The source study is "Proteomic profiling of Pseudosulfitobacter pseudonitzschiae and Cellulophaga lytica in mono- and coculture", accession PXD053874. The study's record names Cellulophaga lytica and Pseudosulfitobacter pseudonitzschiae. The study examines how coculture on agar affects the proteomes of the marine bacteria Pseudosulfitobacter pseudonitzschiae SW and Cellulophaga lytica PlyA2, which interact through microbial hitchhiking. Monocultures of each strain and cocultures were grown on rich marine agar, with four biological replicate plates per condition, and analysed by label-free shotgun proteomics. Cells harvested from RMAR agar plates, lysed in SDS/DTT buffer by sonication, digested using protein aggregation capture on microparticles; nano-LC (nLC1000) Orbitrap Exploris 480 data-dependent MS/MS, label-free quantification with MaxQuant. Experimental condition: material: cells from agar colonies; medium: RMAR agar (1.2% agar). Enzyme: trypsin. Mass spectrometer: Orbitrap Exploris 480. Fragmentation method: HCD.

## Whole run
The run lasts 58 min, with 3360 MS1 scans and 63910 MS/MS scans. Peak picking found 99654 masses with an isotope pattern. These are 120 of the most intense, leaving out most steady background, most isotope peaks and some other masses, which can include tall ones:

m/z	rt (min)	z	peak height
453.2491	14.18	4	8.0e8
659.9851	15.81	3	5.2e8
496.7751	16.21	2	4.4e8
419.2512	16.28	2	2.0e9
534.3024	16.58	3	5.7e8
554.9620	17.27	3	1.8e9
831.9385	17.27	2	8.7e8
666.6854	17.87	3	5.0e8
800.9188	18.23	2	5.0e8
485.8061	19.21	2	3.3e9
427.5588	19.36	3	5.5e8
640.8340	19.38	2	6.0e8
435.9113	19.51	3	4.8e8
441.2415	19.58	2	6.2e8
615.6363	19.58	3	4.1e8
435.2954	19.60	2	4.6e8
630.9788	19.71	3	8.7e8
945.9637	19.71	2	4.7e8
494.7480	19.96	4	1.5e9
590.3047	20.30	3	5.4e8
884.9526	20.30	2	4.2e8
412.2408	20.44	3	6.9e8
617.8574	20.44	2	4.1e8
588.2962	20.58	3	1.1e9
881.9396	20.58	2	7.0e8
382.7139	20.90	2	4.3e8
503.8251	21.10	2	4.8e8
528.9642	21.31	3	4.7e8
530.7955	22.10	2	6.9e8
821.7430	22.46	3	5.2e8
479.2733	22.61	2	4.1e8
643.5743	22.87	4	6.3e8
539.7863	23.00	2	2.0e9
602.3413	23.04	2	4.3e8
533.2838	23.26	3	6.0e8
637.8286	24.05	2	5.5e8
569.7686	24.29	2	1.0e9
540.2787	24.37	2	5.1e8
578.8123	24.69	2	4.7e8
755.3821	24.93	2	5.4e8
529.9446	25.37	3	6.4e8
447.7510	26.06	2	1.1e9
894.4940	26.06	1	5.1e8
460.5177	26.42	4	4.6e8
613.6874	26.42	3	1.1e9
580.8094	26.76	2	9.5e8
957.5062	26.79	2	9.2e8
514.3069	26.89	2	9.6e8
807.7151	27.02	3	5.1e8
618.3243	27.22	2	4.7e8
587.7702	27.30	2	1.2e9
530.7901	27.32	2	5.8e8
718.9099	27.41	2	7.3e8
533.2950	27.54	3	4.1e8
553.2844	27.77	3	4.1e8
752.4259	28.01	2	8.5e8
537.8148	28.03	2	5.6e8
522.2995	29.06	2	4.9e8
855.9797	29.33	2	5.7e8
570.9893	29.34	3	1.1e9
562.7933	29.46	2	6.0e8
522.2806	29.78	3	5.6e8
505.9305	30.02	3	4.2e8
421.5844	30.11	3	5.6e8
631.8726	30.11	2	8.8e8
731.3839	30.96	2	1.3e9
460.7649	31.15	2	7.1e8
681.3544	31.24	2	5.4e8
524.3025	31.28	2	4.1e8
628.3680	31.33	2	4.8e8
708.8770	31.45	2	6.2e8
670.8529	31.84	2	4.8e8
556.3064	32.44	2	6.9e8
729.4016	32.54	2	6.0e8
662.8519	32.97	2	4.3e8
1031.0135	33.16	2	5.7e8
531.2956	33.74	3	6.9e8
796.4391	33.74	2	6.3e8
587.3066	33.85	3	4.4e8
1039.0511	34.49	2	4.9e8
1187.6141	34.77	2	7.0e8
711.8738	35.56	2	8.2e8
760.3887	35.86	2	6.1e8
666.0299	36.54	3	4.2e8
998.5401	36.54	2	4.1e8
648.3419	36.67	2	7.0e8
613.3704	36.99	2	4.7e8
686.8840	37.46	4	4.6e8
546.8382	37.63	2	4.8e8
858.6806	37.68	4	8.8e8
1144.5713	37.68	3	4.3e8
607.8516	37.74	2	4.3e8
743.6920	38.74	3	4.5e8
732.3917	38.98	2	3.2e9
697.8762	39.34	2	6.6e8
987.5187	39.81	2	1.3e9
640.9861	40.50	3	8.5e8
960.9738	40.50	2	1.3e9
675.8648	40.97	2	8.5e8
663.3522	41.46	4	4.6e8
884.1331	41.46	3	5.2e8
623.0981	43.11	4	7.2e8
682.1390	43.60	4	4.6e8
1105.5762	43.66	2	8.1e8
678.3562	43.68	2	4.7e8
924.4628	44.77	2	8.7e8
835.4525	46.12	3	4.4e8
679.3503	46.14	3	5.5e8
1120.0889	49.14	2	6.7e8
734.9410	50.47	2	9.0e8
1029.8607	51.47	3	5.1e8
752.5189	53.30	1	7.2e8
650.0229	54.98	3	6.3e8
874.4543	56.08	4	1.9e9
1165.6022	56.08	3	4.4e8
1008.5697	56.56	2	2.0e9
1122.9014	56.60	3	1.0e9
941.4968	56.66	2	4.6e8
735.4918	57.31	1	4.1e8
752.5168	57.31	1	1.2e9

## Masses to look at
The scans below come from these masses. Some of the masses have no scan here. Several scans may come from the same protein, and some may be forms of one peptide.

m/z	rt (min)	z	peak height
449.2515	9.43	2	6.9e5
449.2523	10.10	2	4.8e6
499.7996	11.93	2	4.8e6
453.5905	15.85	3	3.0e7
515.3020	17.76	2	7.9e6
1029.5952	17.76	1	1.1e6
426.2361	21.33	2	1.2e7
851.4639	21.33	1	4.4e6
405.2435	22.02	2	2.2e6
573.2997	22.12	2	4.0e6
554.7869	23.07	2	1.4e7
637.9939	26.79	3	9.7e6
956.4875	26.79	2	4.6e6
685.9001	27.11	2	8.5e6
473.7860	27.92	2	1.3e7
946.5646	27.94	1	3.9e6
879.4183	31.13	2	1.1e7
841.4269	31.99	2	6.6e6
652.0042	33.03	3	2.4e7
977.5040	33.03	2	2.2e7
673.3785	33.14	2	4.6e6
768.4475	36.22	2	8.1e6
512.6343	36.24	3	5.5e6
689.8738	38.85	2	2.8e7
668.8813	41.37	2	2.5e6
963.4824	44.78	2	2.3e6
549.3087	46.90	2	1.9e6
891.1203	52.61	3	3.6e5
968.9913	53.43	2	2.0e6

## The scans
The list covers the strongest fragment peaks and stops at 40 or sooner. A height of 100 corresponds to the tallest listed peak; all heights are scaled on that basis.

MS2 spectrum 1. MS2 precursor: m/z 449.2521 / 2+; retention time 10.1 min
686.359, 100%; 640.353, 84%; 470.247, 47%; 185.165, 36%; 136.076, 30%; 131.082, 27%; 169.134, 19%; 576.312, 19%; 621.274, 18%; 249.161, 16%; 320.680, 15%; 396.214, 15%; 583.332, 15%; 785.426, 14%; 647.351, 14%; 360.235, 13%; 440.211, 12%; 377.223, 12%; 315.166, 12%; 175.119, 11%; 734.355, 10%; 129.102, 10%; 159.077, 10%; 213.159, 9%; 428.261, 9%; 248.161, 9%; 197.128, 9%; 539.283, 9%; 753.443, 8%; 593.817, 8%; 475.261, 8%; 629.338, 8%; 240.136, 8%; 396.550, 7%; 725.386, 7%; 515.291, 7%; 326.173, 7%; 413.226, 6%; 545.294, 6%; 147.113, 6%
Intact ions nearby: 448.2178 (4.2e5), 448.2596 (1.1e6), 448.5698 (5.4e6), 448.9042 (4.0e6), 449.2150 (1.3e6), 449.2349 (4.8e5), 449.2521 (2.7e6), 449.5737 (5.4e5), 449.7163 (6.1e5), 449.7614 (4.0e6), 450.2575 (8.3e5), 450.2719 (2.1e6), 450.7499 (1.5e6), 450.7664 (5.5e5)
Top hit: GSIGIGHTR
Confidence: 99%
Interpreted peaks: y1 = 175.119; b3-H2O = 240.136; b4 = 315.166; y6++ = 320.680; y7++ = 377.223; y3 = 413.226; y4 = 470.247; y5 = 583.332; y6 = 640.353; y7 = 753.443
Likely interfering peptide: LVGNSPGVR [z=2] - b2 = 213.159; y4 = 428.261; y5 = 515.291; y6 = 629.338; y7 = 686.359; y8 = 785.426

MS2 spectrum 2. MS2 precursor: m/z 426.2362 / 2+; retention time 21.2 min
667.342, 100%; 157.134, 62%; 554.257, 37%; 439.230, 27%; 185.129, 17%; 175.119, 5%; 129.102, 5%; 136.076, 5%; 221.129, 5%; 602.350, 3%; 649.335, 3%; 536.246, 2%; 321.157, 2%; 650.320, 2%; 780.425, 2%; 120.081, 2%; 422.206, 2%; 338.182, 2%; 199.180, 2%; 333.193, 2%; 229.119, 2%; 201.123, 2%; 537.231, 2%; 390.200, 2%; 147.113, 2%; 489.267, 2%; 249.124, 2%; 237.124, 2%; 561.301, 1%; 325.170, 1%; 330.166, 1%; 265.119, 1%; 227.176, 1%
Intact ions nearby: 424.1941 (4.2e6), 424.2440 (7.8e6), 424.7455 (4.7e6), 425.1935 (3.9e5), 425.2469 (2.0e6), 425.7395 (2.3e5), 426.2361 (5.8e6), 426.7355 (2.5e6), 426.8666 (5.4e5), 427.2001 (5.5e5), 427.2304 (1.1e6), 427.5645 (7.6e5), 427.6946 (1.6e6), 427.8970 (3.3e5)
Top hit: AILDTYR
Confidence: 99%
Interpreted peaks: Y immonium = 136.076; a2 = 157.134; y1 = 175.119; b2 = 185.129; int(IL-CO) = 199.180; int(LD-CO) = 201.123; int(IL) = 227.176; int(LD) = 229.119; int(TY-CO) = 237.124; int(TY) = 265.119; y2-NH3 = 321.157; y5-H2O++ = 325.170; int(LDT) = 330.166; y2 = 338.182; y3-NH3 = 422.206; y3 = 439.230; y4-H2O = 536.246; y4-NH3 = 537.231; y4 = 554.257; y5-H2O = 649.335; y5-NH3 = 650.320; y5 = 667.342; y6 = 780.425

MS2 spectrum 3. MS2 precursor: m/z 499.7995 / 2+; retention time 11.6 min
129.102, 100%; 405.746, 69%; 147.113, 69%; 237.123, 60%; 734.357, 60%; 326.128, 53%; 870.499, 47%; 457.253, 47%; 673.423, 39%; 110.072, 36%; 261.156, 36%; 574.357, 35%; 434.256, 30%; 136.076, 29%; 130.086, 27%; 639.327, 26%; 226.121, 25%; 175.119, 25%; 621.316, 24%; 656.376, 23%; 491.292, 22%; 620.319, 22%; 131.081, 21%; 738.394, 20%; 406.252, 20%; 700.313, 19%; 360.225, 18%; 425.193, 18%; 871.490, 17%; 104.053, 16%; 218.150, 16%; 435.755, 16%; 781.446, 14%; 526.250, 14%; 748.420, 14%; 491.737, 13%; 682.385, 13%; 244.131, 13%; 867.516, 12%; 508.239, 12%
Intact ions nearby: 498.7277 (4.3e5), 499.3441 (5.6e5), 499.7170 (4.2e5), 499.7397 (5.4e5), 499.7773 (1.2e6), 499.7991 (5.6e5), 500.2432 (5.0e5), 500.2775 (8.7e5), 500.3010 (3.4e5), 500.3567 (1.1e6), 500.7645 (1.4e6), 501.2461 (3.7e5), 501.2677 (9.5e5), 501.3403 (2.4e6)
Top hit: KPDEIVVAK
Confidence: 99%
Interpreted peaks: y1-H2O = 129.102; y1-NH3 = 130.086; y1 = 147.113; y2 = 218.150; y8++ = 435.755; p-NH3++ = 491.292; b6 = 682.385; b7 = 781.446; y8 = 870.499
Likely interfering peptide: MGHVTIVNK [z=2] - y2 = 261.156; b3 = 326.128; y3 = 360.225; b5 = 526.250; y5 = 574.357; b6 = 639.327; y6 = 673.423

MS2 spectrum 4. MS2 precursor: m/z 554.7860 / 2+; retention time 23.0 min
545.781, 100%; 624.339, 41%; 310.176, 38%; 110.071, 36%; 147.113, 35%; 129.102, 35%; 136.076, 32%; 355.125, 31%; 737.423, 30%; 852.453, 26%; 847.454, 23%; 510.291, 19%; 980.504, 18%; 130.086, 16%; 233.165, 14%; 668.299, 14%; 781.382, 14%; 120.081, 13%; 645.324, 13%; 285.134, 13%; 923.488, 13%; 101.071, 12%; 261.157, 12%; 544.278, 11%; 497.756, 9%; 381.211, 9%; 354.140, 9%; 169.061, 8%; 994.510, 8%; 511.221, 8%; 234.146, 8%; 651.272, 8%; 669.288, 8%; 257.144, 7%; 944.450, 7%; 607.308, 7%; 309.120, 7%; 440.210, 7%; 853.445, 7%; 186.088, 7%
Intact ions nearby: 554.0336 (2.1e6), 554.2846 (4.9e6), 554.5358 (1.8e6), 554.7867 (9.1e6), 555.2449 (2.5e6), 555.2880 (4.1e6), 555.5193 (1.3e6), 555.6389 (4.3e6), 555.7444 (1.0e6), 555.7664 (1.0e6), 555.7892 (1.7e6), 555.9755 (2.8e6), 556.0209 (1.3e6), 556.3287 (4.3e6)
Top hit: QGADLNSLYK
Confidence: 99%
Interpreted peaks: a1 = 101.071; y1-H2O = 129.102; y1-NH3 = 130.086; Y immonium = 136.076; y1 = 147.113; b2-NH3 = 169.061; b2 = 186.088; y2 = 310.176; b4-H2O = 354.140; b4-NH3 = 355.125; y4 = 510.291; p-H2O++ = 545.781; y5-NH3 = 607.308; y5 = 624.339; b7-H2O = 668.299; b7-NH3 = 669.288; y6 = 737.423; b8-H2O = 781.382; y7 = 852.453; y8 = 923.488; b9-H2O = 944.450; y9 = 980.504

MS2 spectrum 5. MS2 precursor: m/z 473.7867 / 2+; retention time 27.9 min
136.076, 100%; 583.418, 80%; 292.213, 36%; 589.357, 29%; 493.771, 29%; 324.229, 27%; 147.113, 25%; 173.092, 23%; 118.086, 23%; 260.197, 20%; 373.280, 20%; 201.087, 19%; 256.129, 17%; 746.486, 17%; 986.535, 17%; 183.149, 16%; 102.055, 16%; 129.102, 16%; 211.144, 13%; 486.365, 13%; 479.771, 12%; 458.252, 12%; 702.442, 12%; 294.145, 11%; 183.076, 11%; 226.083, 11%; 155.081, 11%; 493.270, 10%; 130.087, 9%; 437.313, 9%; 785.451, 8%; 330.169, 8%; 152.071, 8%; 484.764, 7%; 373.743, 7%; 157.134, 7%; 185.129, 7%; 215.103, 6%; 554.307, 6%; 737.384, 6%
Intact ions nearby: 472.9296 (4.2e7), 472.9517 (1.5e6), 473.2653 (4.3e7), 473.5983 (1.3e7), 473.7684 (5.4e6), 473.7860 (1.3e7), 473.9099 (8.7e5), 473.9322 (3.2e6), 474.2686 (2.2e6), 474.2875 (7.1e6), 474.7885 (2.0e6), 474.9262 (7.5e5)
Top hit: EAYPIIIK
Confidence: 99%
Interpreted peaks: a1 = 102.055; y1-H2O = 129.102; y1-NH3 = 130.087; Y immonium = 136.076; y1 = 147.113; a2 = 173.092; b2-H2O = 183.076; int(PI-CO) = 183.149; b2 = 201.087; int(PI) = 211.144; y2 = 260.197; y5++ = 292.213; int(PII) = 324.229; y3 = 373.280; y6++ = 373.743; int(PIII) = 437.313; y4 = 486.365; y5 = 583.418; y6 = 746.486

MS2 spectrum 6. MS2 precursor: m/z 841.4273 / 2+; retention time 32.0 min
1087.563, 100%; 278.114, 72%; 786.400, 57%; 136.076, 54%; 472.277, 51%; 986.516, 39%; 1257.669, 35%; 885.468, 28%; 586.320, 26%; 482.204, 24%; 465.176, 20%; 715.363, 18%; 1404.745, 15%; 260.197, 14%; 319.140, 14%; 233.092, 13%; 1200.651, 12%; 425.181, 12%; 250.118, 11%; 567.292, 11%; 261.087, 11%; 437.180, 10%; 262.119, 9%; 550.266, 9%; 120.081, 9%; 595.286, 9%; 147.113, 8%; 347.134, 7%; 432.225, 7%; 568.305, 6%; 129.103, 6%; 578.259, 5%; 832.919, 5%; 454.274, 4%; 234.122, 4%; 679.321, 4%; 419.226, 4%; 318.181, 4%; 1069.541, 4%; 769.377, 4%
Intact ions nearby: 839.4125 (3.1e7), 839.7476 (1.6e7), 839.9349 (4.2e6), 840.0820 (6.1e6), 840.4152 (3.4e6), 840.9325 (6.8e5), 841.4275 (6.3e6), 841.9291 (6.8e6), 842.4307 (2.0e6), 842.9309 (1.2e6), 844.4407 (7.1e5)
Top hit: YNFGITTVAENPDIK
Confidence: 99%
Interpreted peaks: F immonium = 120.081; y1-H2O = 129.103; Y immonium = 136.076; y1 = 147.113; int(NF-CO) = 234.122; a2 = 250.118; y2 = 260.197; b2-NH3 = 261.087; int(NF) = 262.119; b2 = 278.114; int(FGI) = 318.181; int(NFG) = 319.140; int(FGIT) = 419.226; b3 = 425.181; int(NFGI) = 432.225; b4-NH3 = 465.176; y4 = 472.277; b4 = 482.204; a5 = 567.292; y5-H2O = 568.305; b5-NH3 = 578.259; y5 = 586.320; b5 = 595.286; y6 = 715.363; y7-NH3 = 769.377; y7 = 786.400; p-NH3++ = 832.919; y8 = 885.468; y9 = 986.516; y10 = 1087.563; y11 = 1200.651; y12 = 1257.669; y13 = 1404.745

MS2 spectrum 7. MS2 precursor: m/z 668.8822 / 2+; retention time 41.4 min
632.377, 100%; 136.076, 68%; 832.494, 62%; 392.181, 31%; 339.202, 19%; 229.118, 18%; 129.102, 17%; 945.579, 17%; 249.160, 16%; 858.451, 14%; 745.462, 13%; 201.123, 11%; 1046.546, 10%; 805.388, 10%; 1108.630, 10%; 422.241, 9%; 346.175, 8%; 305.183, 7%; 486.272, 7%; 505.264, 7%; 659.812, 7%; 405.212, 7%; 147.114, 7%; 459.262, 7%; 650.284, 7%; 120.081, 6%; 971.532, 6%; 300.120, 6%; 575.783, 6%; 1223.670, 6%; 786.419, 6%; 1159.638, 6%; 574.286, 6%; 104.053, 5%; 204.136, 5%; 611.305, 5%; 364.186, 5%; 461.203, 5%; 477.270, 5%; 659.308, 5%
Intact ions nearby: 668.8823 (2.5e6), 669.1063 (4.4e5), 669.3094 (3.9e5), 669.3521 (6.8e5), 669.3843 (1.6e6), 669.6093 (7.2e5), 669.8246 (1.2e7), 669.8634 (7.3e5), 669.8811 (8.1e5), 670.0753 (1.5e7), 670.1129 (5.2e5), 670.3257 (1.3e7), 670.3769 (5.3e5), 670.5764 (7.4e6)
Top hit: LDYISIPIQFK
Confidence: 99%
Interpreted peaks: F immonium = 120.081; y1-H2O = 129.102; Y immonium = 136.076; y1 = 147.114; a2 = 201.123; b2 = 229.118; int(PIQ) = 339.202; a3 = 364.186; b3 = 392.181; y3-NH3 = 405.212; y3 = 422.241; a4 = 477.270; int(PIQF) = 486.272; b4 = 505.264; b5-H2O = 574.286; y5 = 632.377; y6 = 745.462; y7 = 832.494; y8 = 945.579; y9 = 1108.630; y10 = 1223.670

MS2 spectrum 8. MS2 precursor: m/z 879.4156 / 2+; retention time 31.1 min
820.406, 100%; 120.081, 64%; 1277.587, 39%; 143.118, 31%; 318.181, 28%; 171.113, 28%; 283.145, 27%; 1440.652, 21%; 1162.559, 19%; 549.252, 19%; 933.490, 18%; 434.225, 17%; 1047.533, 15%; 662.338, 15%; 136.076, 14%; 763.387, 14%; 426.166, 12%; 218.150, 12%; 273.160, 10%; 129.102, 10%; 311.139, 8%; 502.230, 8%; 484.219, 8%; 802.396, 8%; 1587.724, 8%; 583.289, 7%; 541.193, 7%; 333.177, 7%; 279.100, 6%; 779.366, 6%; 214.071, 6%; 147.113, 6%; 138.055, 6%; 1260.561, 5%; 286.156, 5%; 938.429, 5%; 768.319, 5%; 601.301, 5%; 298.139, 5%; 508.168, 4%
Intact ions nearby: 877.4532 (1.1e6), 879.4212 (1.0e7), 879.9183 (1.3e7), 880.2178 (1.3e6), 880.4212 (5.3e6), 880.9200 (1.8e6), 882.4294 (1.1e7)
Top hit: AVFYDDNIGTLDTDAK
Confidence: 99%
Interpreted peaks: F immonium = 120.081; y1-H2O = 129.102; Y immonium = 136.076; a2 = 143.118; y1 = 147.113; b2 = 171.113; y2 = 218.150; int(YD) = 279.100; int(FY-CO) = 283.145; int(FY) = 311.139; b3 = 318.181; y3 = 333.177; int(FYD) = 426.166; y4 = 434.225; int(YDDN) = 508.168; int(FYDD) = 541.193; y5 = 549.252; y6 = 662.338; y7 = 763.387; y8-H2O = 802.396; y8 = 820.406; y9 = 933.490; b8 = 938.429; y10 = 1047.533; y11 = 1162.559; y12-NH3 = 1260.561; y12 = 1277.587; y13 = 1440.652; y14 = 1587.724

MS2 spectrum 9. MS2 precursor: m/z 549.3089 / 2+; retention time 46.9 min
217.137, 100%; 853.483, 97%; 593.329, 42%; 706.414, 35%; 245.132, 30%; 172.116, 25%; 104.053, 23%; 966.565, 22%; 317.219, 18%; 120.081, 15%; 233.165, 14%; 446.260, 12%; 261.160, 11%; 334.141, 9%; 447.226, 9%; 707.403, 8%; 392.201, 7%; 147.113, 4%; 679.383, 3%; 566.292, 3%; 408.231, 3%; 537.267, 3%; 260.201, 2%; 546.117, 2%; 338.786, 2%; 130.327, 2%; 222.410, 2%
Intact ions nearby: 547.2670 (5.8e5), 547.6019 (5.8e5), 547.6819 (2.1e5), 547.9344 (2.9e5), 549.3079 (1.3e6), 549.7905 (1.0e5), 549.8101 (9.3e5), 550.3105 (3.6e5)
Top hit: MLFIFEGLK
Confidence: 99%
Interpreted peaks: M immonium = 104.053; F immonium = 120.081; y1 = 147.113; a2 = 217.137; int(LF-CO) = 233.165; b2 = 245.132; y2 = 260.201; int(LF) = 261.160; y3 = 317.219; int(FEG) = 334.141; b3 = 392.201; int(FIF) = 408.231; y4 = 446.260; int(IFEG) = 447.226; int(FIFE) = 537.267; y5 = 593.329; y6 = 706.414; y7 = 853.483; y8 = 966.565

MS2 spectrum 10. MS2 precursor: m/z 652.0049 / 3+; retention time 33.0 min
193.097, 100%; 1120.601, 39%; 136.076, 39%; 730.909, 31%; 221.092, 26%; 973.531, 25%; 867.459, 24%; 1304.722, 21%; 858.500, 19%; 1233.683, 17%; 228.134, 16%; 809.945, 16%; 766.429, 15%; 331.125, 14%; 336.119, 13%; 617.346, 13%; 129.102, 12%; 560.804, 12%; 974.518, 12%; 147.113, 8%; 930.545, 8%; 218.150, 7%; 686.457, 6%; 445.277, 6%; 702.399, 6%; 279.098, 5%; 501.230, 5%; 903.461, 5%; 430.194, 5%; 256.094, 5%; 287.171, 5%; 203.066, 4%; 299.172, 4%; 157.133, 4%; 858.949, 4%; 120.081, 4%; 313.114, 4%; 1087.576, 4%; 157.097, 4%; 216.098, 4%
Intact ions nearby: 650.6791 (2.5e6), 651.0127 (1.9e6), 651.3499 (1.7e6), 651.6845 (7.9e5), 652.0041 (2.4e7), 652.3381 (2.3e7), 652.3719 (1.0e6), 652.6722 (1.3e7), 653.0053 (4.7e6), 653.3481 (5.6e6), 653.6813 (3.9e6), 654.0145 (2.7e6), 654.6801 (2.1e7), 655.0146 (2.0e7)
Top hit: GYDSAGVALFDGDKINLAK
Confidence: 99%
Interpreted peaks: F immonium = 120.081; y1-H2O = 129.102; Y immonium = 136.076; y1 = 147.113; int(GV) = 157.097; a2 = 193.097; int(DS) = 203.066; int(SAG) = 216.098; y2 = 218.150; b2 = 221.092; int(IN) = 228.134; int(YD) = 279.098; int(NLA) = 299.172; int(DSAG) = 331.125; b3 = 336.119; y4 = 445.277; y10++ = 560.804; y11++ = 617.346; y6 = 686.457; y13++ = 702.399; y14++ = 730.909; y15++ = 766.429; y16++ = 809.945; y8 = 858.500; y17-NH3++ = 858.949; y17++ = 867.459; y9 = 973.531; y10 = 1120.601; y11 = 1233.683; y12 = 1304.722

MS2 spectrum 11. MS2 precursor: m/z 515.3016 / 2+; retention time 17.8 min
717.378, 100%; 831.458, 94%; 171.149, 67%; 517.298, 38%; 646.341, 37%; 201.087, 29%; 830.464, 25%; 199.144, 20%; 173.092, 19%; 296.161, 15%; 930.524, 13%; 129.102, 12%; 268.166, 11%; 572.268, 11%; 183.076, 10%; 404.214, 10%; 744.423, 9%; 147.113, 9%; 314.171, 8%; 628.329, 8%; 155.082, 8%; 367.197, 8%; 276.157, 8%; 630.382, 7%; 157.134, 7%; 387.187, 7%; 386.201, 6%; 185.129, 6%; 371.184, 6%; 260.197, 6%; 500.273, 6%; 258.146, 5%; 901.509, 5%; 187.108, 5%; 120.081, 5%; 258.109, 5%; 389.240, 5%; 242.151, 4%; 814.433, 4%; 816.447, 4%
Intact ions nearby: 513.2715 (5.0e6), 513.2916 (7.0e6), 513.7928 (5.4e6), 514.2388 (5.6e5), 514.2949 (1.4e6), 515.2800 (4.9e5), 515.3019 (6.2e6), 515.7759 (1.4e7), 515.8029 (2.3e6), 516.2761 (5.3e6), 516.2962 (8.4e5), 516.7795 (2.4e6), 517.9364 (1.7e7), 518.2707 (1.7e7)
Top hit: VVSNIQEIK
Confidence: 99%
Interpreted peaks: y1-H2O = 129.102; y1 = 147.113; a2 = 171.149; int(VS) = 187.108; b2 = 199.144; int(IQ) = 242.151; int(QE) = 258.109; y2 = 260.197; b3-H2O = 268.166; y3 = 389.240; y4-NH3 = 500.273; y4 = 517.298; y5 = 630.382; y6 = 744.423; y7-NH3 = 814.433; y7 = 831.458; y8 = 930.524
Likely interfering peptide: EAIAELQEK [z=2] - b2 = 201.087; y2 = 276.157; b3 = 314.171; y3 = 404.214; y5 = 646.341; y6 = 717.378; y7 = 830.464

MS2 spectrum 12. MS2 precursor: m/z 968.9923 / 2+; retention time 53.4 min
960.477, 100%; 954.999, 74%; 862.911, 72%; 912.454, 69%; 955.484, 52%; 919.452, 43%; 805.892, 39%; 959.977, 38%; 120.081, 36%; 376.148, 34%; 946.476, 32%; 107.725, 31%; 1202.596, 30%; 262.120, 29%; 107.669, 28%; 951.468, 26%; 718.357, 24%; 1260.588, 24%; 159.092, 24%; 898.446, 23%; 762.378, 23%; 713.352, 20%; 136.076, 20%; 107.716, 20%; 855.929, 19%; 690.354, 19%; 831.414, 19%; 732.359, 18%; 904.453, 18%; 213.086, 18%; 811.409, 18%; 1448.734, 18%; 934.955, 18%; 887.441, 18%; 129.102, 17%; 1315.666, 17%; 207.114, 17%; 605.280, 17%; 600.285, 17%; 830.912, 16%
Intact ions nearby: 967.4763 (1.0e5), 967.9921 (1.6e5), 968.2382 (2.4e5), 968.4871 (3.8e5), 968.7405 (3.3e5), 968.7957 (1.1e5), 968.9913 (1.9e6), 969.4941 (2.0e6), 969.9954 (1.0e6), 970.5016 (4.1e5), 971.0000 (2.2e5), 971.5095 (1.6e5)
Top hit: unassigned

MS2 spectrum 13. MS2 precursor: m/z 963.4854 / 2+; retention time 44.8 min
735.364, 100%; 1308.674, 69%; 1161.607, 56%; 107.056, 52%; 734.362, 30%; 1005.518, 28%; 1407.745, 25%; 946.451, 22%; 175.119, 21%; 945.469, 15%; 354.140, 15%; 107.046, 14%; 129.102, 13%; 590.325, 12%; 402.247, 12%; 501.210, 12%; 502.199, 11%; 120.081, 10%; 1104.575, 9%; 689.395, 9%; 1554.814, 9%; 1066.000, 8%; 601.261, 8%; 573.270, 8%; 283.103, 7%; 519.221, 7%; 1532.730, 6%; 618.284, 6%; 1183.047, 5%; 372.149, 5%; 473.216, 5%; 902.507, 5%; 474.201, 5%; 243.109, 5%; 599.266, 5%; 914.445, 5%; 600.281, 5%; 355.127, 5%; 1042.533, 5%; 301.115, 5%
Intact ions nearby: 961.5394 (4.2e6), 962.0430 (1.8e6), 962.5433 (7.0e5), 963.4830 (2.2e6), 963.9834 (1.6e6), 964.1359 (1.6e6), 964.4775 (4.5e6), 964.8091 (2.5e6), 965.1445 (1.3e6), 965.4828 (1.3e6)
Top hit: ENGAFVFGVCNVVGSSIAR
Confidence: 90%
Interpreted peaks: F immonium = 120.081; y1 = 175.119; int(NGA) = 243.109; b3-H2O = 283.103; b3 = 301.115; b4-H2O = 354.140; b4-NH3 = 355.127; b4 = 372.149; b5-H2O = 501.210; b5-NH3 = 502.199; b5 = 519.221; y6 = 590.325; b6-H2O = 600.281; b6-NH3 = 601.261; b6 = 618.284; y7 = 689.395; y9 = 902.507; y10 = 1005.518; y11 = 1104.575; y12 = 1161.607; y13 = 1308.674; y14 = 1407.745; y15 = 1554.814

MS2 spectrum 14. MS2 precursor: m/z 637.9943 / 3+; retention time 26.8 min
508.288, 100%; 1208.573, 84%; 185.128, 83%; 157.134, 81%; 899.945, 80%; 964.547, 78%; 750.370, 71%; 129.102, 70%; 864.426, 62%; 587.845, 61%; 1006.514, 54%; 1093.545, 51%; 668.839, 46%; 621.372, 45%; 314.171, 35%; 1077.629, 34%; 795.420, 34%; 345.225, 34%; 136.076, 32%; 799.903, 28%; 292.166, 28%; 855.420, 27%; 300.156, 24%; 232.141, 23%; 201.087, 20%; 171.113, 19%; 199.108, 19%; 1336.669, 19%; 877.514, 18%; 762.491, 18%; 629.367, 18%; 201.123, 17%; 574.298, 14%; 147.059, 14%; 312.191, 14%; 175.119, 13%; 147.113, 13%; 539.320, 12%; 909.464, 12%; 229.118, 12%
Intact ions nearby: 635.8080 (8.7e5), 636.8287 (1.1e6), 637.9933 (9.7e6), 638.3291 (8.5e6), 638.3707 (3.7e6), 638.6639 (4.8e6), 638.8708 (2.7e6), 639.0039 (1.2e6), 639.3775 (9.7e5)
Top hit: IAEVYKDSPNC[+71.0371]LYLGR
Confidence: 90%
Interpreted peaks: Y immonium = 136.076; a2 = 157.134; int(LG) = 171.113; y1 = 175.119; b2 = 185.128; int(AE) = 201.087; int(EV-CO) = 201.123; int(EV) = 229.118; y2 = 232.141; int(YK) = 292.166; int(AEV) = 300.156; b3 = 314.171; y3 = 345.225; y4 = 508.288; y5 = 621.372; y11++ = 668.839; y12++ = 750.370; y6 = 795.420; y13++ = 799.903; y14-H2O++ = 855.420; y14++ = 864.426; y15++ = 899.945; y7 = 909.464; y8 = 1006.514; y9 = 1093.545; y10 = 1208.573; y11 = 1336.669
Likely interfering peptide: TPISDFGAIKVK [z=2] - y1 = 147.113; b2 = 199.108; b3 = 312.191; y7 = 762.491; y8 = 877.514; y9 = 964.547; y10 = 1077.629

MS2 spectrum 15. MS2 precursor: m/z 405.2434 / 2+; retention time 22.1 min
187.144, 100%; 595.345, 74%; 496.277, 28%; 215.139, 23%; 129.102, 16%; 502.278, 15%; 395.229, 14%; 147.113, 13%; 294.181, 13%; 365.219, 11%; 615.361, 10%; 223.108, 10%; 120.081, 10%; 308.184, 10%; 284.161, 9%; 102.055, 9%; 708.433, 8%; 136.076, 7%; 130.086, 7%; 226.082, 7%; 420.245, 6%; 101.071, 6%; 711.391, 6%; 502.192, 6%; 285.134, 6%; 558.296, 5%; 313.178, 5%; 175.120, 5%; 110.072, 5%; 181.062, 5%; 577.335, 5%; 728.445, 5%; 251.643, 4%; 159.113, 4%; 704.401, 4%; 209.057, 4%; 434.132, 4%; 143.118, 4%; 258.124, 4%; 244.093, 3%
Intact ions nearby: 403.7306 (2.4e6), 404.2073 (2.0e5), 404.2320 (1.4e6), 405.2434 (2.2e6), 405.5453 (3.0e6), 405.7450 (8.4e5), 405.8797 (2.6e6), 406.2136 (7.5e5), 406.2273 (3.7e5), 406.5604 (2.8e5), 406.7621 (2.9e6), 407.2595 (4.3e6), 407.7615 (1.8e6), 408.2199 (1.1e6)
Top hit: TLVTTFK
Confidence: 99%
Interpreted peaks: F immonium = 120.081; y1-H2O = 129.102; y1-NH3 = 130.086; y1 = 147.113; a2 = 187.144; b2 = 215.139; y2 = 294.181; y3 = 395.229; y4 = 496.277; y5-H2O = 577.335; y5 = 595.345; y6 = 708.433
Likely interfering peptide: ENNEIIHFAK [z=3] - b2 = 244.093; y3 = 365.219; y4 = 502.278; y5 = 615.361; y6 = 728.445

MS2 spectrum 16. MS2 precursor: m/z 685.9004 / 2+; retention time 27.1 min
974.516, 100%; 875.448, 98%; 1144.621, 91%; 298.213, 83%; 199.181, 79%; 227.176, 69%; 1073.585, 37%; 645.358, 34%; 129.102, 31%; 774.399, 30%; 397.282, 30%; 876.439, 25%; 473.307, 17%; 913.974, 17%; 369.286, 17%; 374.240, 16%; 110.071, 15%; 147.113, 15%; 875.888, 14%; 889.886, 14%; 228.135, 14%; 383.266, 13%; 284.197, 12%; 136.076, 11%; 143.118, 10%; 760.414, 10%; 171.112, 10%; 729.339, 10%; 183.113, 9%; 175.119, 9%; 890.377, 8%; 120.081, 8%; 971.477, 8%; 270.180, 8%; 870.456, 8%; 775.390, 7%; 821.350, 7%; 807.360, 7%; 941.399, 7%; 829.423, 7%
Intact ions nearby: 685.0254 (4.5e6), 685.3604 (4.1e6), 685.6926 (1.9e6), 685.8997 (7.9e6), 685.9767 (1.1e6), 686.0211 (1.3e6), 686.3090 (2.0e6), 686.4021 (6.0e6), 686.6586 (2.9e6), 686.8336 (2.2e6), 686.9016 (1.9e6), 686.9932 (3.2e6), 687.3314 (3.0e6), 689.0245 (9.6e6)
Top hit: IIAVVTEGDVQVK
Confidence: 99%
Interpreted peaks: y1-H2O = 129.102; int(AV-CO) = 143.118; y1 = 147.113; int(AV) = 171.112; a2 = 199.181; b2 = 227.176; int(VQ) = 228.135; int(AVV) = 270.180; int(IAV) = 284.197; b3 = 298.213; a4 = 369.286; y3 = 374.240; int(IAVV) = 383.266; b4 = 397.282; y4 = 473.307; y6 = 645.358; y7 = 774.399; y8 = 875.448; y9 = 974.516; y10 = 1073.585; y11 = 1144.621

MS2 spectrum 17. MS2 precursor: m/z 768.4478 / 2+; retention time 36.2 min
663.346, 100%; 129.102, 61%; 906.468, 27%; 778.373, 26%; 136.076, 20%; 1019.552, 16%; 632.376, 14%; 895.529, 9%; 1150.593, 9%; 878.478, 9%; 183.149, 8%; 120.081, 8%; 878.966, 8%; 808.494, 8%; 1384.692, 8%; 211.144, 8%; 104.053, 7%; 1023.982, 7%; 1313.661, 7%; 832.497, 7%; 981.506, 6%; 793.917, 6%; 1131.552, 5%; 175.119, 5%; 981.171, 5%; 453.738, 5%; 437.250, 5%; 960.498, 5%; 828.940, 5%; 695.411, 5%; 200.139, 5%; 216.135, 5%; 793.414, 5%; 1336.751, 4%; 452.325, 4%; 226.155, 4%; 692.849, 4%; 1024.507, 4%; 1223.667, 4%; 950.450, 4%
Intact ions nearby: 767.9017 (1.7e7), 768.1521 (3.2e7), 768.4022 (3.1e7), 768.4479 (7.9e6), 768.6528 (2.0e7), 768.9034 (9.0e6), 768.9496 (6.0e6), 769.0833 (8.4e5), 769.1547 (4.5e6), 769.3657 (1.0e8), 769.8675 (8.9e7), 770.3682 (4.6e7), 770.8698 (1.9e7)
Relative to scan 7, the neutral mass is about 199.13 Da heavier. The peaks in common include scan 7's y5, y7 and y10.
Top hit: AKLDYISIPIQFK
Confidence: 90%
Interpreted peaks: F immonium = 120.081; y1-H2O = 129.102; Y immonium = 136.076; b2 = 200.139; y5 = 632.376; y7 = 832.497; y10 = 1223.667; y11 = 1336.751
Likely interfering peptide: KPLLENLSKFEDNGVAYMIKDPEVYR [z=4] - y1 = 175.119; b2 = 226.155; y3 = 437.250; b4 = 452.325; y5 = 663.346; b6 = 695.411; y6 = 778.373; b7 = 808.494; b8 = 895.529; y7 = 906.468; y8 = 1019.552; y9 = 1150.593; y10 = 1313.661; y11 = 1384.692

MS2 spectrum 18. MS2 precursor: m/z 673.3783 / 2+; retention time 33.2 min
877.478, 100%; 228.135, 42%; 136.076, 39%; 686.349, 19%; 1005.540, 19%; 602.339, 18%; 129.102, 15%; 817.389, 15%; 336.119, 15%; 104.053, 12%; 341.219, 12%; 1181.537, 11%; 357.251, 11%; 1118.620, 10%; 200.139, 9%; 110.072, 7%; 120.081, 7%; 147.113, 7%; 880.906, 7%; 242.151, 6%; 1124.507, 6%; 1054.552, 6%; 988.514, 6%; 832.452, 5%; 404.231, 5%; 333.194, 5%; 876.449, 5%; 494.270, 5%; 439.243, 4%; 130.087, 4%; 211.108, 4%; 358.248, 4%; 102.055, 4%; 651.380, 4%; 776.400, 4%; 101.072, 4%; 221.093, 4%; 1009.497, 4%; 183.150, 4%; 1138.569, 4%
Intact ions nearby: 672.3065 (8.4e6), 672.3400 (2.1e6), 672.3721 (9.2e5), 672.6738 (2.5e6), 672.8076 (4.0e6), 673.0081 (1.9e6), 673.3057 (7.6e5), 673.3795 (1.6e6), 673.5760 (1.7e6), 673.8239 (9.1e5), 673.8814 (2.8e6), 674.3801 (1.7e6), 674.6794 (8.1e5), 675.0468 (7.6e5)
Top hit: LNIQPELLYSR
Confidence: 90%
Interpreted peaks: Q immonium = 101.072; E immonium = 102.055; Y immonium = 136.076; a2 = 200.139; b2-NH3 = 211.108; b2 = 228.135; int(IQ) = 242.151; b3 = 341.219; y7++ = 439.243; y8-H2O++ = 494.270; y5 = 651.380; y7 = 877.478; y8-NH3 = 988.514; y8 = 1005.540; y9 = 1118.620

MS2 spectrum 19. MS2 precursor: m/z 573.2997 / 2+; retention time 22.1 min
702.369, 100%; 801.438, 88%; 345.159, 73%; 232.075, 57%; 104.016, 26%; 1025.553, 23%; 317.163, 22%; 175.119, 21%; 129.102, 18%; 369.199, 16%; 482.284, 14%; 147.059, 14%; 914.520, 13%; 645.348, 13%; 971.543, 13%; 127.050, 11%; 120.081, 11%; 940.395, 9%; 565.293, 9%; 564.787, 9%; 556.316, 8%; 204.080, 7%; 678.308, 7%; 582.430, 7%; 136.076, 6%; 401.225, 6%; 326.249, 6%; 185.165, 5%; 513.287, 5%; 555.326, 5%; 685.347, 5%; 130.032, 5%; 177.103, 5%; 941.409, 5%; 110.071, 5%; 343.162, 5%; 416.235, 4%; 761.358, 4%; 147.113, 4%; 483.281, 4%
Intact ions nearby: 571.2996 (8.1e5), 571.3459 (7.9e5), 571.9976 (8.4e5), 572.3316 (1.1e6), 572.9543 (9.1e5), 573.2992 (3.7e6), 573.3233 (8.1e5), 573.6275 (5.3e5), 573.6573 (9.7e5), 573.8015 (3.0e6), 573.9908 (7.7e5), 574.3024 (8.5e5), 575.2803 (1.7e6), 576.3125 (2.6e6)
Top hit: C[+71.0371]GIVGYIGHR
Confidence: 90%
Interpreted peaks: H immonium = 110.071; Y immonium = 136.076; a1 = 147.059; y1 = 175.119; a2 = 204.080; b2 = 232.075; a3 = 317.163; b3 = 345.159; y3 = 369.199; y7++ = 401.225; y4 = 482.284; p-NH3++ = 564.787; p-NH3++ isotope = 565.293; y5 = 645.348; y6-NH3 = 685.347; y6 = 702.369; y7 = 801.438; y8 = 914.520; y9 = 971.543

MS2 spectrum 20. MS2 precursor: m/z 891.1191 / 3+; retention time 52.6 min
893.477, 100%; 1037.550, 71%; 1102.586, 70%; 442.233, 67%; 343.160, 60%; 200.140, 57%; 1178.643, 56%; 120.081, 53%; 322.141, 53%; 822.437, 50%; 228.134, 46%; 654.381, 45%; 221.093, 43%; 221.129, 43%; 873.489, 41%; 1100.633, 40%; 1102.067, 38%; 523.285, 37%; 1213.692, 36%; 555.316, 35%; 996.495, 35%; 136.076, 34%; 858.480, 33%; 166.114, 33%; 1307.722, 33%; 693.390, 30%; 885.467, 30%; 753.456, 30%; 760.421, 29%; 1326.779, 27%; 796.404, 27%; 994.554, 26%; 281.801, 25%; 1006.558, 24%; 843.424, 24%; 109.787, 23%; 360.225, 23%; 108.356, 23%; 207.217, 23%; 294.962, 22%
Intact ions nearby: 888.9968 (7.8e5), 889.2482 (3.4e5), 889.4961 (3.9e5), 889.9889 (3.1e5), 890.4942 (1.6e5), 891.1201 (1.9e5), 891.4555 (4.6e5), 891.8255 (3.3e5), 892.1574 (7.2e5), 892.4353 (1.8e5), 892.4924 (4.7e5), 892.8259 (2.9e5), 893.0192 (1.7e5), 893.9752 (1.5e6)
Top hit: GYTFESDTDTEVLINLIEEVQKK
Confidence: 90%
Interpreted peaks: F immonium = 120.081; Y immonium = 136.076; b2 = 221.093; b3 = 322.141; y6 = 760.421; y7 = 873.489; y18++ = 1037.550; y9 = 1100.633; y19++ = 1102.067; y10 = 1213.692; y11 = 1326.779
Likely interfering peptide: NIDVIVVGTGLAGGSAAATLAELGYNVK [z=3] - b2 = 228.134; b3 = 343.160; y3 = 360.225; b4 = 442.233; y4 = 523.285; b5 = 555.316; b6 = 654.381; y6 = 693.390; b7 = 753.456; y7 = 822.437; y8 = 893.477; y9 = 1006.558; y11 = 1178.643

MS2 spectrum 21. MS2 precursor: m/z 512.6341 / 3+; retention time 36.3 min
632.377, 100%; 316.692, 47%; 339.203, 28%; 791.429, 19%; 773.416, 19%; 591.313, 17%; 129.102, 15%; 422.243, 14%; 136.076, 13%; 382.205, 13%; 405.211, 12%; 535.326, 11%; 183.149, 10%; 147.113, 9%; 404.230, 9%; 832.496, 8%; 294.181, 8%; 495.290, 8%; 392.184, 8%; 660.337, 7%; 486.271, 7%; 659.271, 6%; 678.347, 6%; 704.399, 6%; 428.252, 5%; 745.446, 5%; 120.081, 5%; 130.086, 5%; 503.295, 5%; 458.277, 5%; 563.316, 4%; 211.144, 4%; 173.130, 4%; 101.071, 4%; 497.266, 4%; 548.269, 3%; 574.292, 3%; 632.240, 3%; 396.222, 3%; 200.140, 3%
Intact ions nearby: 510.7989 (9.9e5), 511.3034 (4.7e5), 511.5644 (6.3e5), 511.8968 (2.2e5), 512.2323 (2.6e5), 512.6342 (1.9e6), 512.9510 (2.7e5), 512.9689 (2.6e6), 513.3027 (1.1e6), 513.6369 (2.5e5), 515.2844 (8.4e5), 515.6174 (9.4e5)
Same neutral mass as scan 17, in a different charge state and at about the same time. Recurring here: scan 17's b2, y5 and y7.
Top hit: AKLDYISIPIQFK
Confidence: 99%
Interpreted peaks: Q immonium = 101.071; F immonium = 120.081; y1-H2O = 129.102; y1-NH3 = 130.086; Y immonium = 136.076; y1 = 147.113; int(IP-CO) = 183.149; b2 = 200.140; int(IP) = 211.144; y2 = 294.181; y5++ = 316.692; int(PIQ) = 339.203; int(LDY) = 392.184; b7++ = 396.222; y3-H2O = 404.230; y3-NH3 = 405.211; y3 = 422.243; b4 = 428.252; int(PIQF) = 486.271; y4 = 535.326; b5-NH3 = 574.292; b5 = 591.313; y5 = 632.377; b6 = 704.399; b7-H2O = 773.416; b7 = 791.429; y7 = 832.496

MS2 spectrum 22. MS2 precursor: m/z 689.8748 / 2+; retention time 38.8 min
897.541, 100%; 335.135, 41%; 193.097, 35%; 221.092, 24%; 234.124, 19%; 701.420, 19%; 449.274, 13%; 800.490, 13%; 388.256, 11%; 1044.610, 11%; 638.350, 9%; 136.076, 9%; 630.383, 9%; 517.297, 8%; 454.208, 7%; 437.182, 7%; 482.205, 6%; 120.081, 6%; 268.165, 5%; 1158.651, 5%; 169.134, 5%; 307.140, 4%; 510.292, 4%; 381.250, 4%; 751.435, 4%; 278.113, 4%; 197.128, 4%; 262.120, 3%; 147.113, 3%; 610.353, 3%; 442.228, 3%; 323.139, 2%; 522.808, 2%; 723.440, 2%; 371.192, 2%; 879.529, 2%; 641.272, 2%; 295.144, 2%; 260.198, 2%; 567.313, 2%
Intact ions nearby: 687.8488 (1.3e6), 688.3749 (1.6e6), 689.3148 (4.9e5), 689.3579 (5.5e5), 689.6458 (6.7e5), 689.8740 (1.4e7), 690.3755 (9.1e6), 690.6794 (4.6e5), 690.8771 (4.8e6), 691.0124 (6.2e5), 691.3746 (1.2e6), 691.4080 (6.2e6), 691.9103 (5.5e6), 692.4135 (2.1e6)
Top hit: GYNFPVALEGALK
Confidence: 99%
Interpreted peaks: F immonium = 120.081; Y immonium = 136.076; y1 = 147.113; int(PV-CO) = 169.134; a2 = 193.097; int(PV) = 197.128; b2 = 221.092; int(NF-CO) = 234.124; y2 = 260.198; int(NF) = 262.120; int(PVA) = 268.165; int(YN) = 278.113; a3 = 307.140; b3 = 335.135; int(ALEG) = 371.192; int(PVAL) = 381.250; y4 = 388.256; y9++ = 449.274; a4 = 454.208; b4 = 482.205; int(PVALE) = 510.292; y5 = 517.297; y10++ = 522.808; int(PVALEG) = 567.313; y6 = 630.383; y7 = 701.420; y8 = 800.490; y9-H2O = 879.529; y9 = 897.541; y10 = 1044.610; y11 = 1158.651

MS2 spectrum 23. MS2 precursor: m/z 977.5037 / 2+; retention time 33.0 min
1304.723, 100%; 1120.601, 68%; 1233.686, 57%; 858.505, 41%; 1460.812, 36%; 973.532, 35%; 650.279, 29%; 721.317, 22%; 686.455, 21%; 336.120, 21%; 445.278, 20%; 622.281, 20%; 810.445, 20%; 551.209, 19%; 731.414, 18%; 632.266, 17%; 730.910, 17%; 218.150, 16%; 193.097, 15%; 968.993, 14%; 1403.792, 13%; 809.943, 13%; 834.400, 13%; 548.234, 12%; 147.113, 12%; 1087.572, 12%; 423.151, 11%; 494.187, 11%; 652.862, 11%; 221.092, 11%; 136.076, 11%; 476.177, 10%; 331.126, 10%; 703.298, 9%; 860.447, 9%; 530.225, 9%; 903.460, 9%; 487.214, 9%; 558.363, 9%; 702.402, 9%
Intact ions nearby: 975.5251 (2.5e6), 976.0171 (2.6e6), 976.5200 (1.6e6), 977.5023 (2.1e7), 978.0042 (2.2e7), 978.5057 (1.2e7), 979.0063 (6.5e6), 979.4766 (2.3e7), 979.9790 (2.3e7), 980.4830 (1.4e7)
Same neutral mass as scan 10, in a different charge state and at about the same time. The peaks in common include scan 10's y8, y9, y10, y11, y12, y13++, y14++ and y16++.
Top hit: GYDSAGVALFDGDKINLAK
Confidence: 99%
Interpreted peaks: Y immonium = 136.076; y1 = 147.113; a2 = 193.097; y2 = 218.150; b2 = 221.092; int(DSAG) = 331.126; b3 = 336.120; b4 = 423.151; y4 = 445.278; b5-H2O = 476.177; b5 = 494.187; b6 = 551.209; y5 = 558.363; a7 = 622.281; b7-H2O = 632.266; b7 = 650.279; y12++ = 652.862; y6 = 686.455; y13++ = 702.402; b8-H2O = 703.298; b8 = 721.317; y14++ = 730.910; y14++ isotope = 731.414; y16++ = 809.943; y16++ isotope = 810.445; b9 = 834.400; y8 = 858.505; p-NH3++ = 968.993; y9 = 973.532; y10 = 1120.601; y11 = 1233.686; y12 = 1304.723; y13 = 1403.792; y14 = 1460.812

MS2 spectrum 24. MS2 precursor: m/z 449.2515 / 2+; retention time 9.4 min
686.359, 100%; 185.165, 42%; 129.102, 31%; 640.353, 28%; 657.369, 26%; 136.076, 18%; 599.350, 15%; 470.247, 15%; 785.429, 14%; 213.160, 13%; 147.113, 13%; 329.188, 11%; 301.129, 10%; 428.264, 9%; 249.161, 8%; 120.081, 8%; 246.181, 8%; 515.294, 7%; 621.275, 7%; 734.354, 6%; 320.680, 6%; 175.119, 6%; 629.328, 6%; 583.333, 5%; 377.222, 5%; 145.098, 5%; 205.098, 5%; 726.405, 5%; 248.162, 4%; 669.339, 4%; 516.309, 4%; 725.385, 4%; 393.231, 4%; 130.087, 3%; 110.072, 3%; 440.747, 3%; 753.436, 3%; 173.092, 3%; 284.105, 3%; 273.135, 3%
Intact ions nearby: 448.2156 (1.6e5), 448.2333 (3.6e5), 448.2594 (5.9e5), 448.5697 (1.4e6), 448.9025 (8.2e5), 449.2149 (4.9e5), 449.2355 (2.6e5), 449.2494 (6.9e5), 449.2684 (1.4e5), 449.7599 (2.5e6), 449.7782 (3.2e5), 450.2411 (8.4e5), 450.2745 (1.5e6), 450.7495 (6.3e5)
Same precursor as scan 1. Shared peaks include that scan's y1, y4, y5, y6, y6++, y7 and y7++.
Top hit: GSIGIGHTR
Confidence: 99%
Interpreted peaks: H immonium = 110.072; y1 = 175.119; y6++ = 320.680; y7++ = 377.222; y4 = 470.247; y5 = 583.333; y6 = 640.353; y7 = 753.436
Likely interfering peptide: LVGNSPGVR [z=2] - b2 = 213.160; y4 = 428.264; y5 = 515.294; y7 = 686.359; y8 = 785.429

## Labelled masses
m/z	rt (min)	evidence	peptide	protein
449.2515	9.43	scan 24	GSIGIGHTR	glmS
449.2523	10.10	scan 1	GSIGIGHTR	glmS
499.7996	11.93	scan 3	KPDEIVVAK	glmS
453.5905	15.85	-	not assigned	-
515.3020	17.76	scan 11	VVSNIQEIK	glmS
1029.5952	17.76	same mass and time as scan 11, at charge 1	VVSNIQEIK	glmS
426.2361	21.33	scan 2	AILDTYR	glmS
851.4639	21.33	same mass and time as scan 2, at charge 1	AILDTYR	glmS
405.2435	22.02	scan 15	TLVTTFK	Lipoprotein (F0REE9)
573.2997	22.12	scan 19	C[+71.0371]GIVGYIGHR	glmS
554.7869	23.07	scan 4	QGADLNSLYK	Outer membrane protein beta-barrel domain-containing protein (F0RDI8)
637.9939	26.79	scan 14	IAEVYKDSPNC[+71.0371]LYLGR	glmS
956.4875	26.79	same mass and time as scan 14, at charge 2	IAEVYKDSPNC[+71.0371]LYLGR	glmS
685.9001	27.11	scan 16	IIAVVTEGDVQVK	glmS
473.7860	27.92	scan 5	EAYPIIIK	glmS
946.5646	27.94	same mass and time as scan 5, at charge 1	EAYPIIIK	glmS
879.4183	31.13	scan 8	AVFYDDNIGTLDTDAK	Outer membrane protein beta-barrel domain-containing protein (F0RDI8)
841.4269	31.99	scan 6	YNFGITTVAENPDIK	Outer membrane protein beta-barrel domain-containing protein (F0RDI8)
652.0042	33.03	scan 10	GYDSAGVALFDGDKINLAK	glmS
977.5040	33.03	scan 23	GYDSAGVALFDGDKINLAK	glmS
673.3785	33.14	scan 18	LNIQPELLYSR	Outer membrane protein beta-barrel domain-containing protein (F0RDI8)
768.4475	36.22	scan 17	AKLDYISIPIQFK	Outer membrane protein beta-barrel domain-containing protein (F0RDI8)
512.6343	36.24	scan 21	AKLDYISIPIQFK	Outer membrane protein beta-barrel domain-containing protein (F0RDI8)
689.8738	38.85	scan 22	GYNFPVALEGALK	glmS
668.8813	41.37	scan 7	LDYISIPIQFK	Outer membrane protein beta-barrel domain-containing protein (F0RDI8)
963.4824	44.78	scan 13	ENGAFVFGVCNVVGSSIAR	glmS
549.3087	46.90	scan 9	MLFIFEGLK	Lipoprotein (F0REE9)
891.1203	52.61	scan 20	GYTFESDTDTEVLINLIEEVQKK	glmS
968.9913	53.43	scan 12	not assigned	-

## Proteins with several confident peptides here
- Scans 1, 2, 3, 5, 10, 11, 13, 14, 16, 19, 20, 22, 23 and 24: 12 peptides of Glutamine--fructose-6-phosphate aminotransferase [isomerizing] (glmS, F0RES2). These scans cover residues 2-19, 28-46, 66-74, 118-140, 169-177, 268-274, 371-389, 464-492, 536-544 and 550-562 of its 615 residues.
- Scans 4, 6, 7, 8, 17, 18 and 21: 6 peptides of Outer membrane protein beta-barrel domain-containing protein (Celly_0904, F0RDI8). These scans cover residues 64-97, 120-135 and 159-173 of its 185 residues.
- Scans 9 and 15: 2 peptides of Lipoprotein (Celly_2103, F0REE9). These scans cover residues 67-73 and 201-209 of its 294 residues.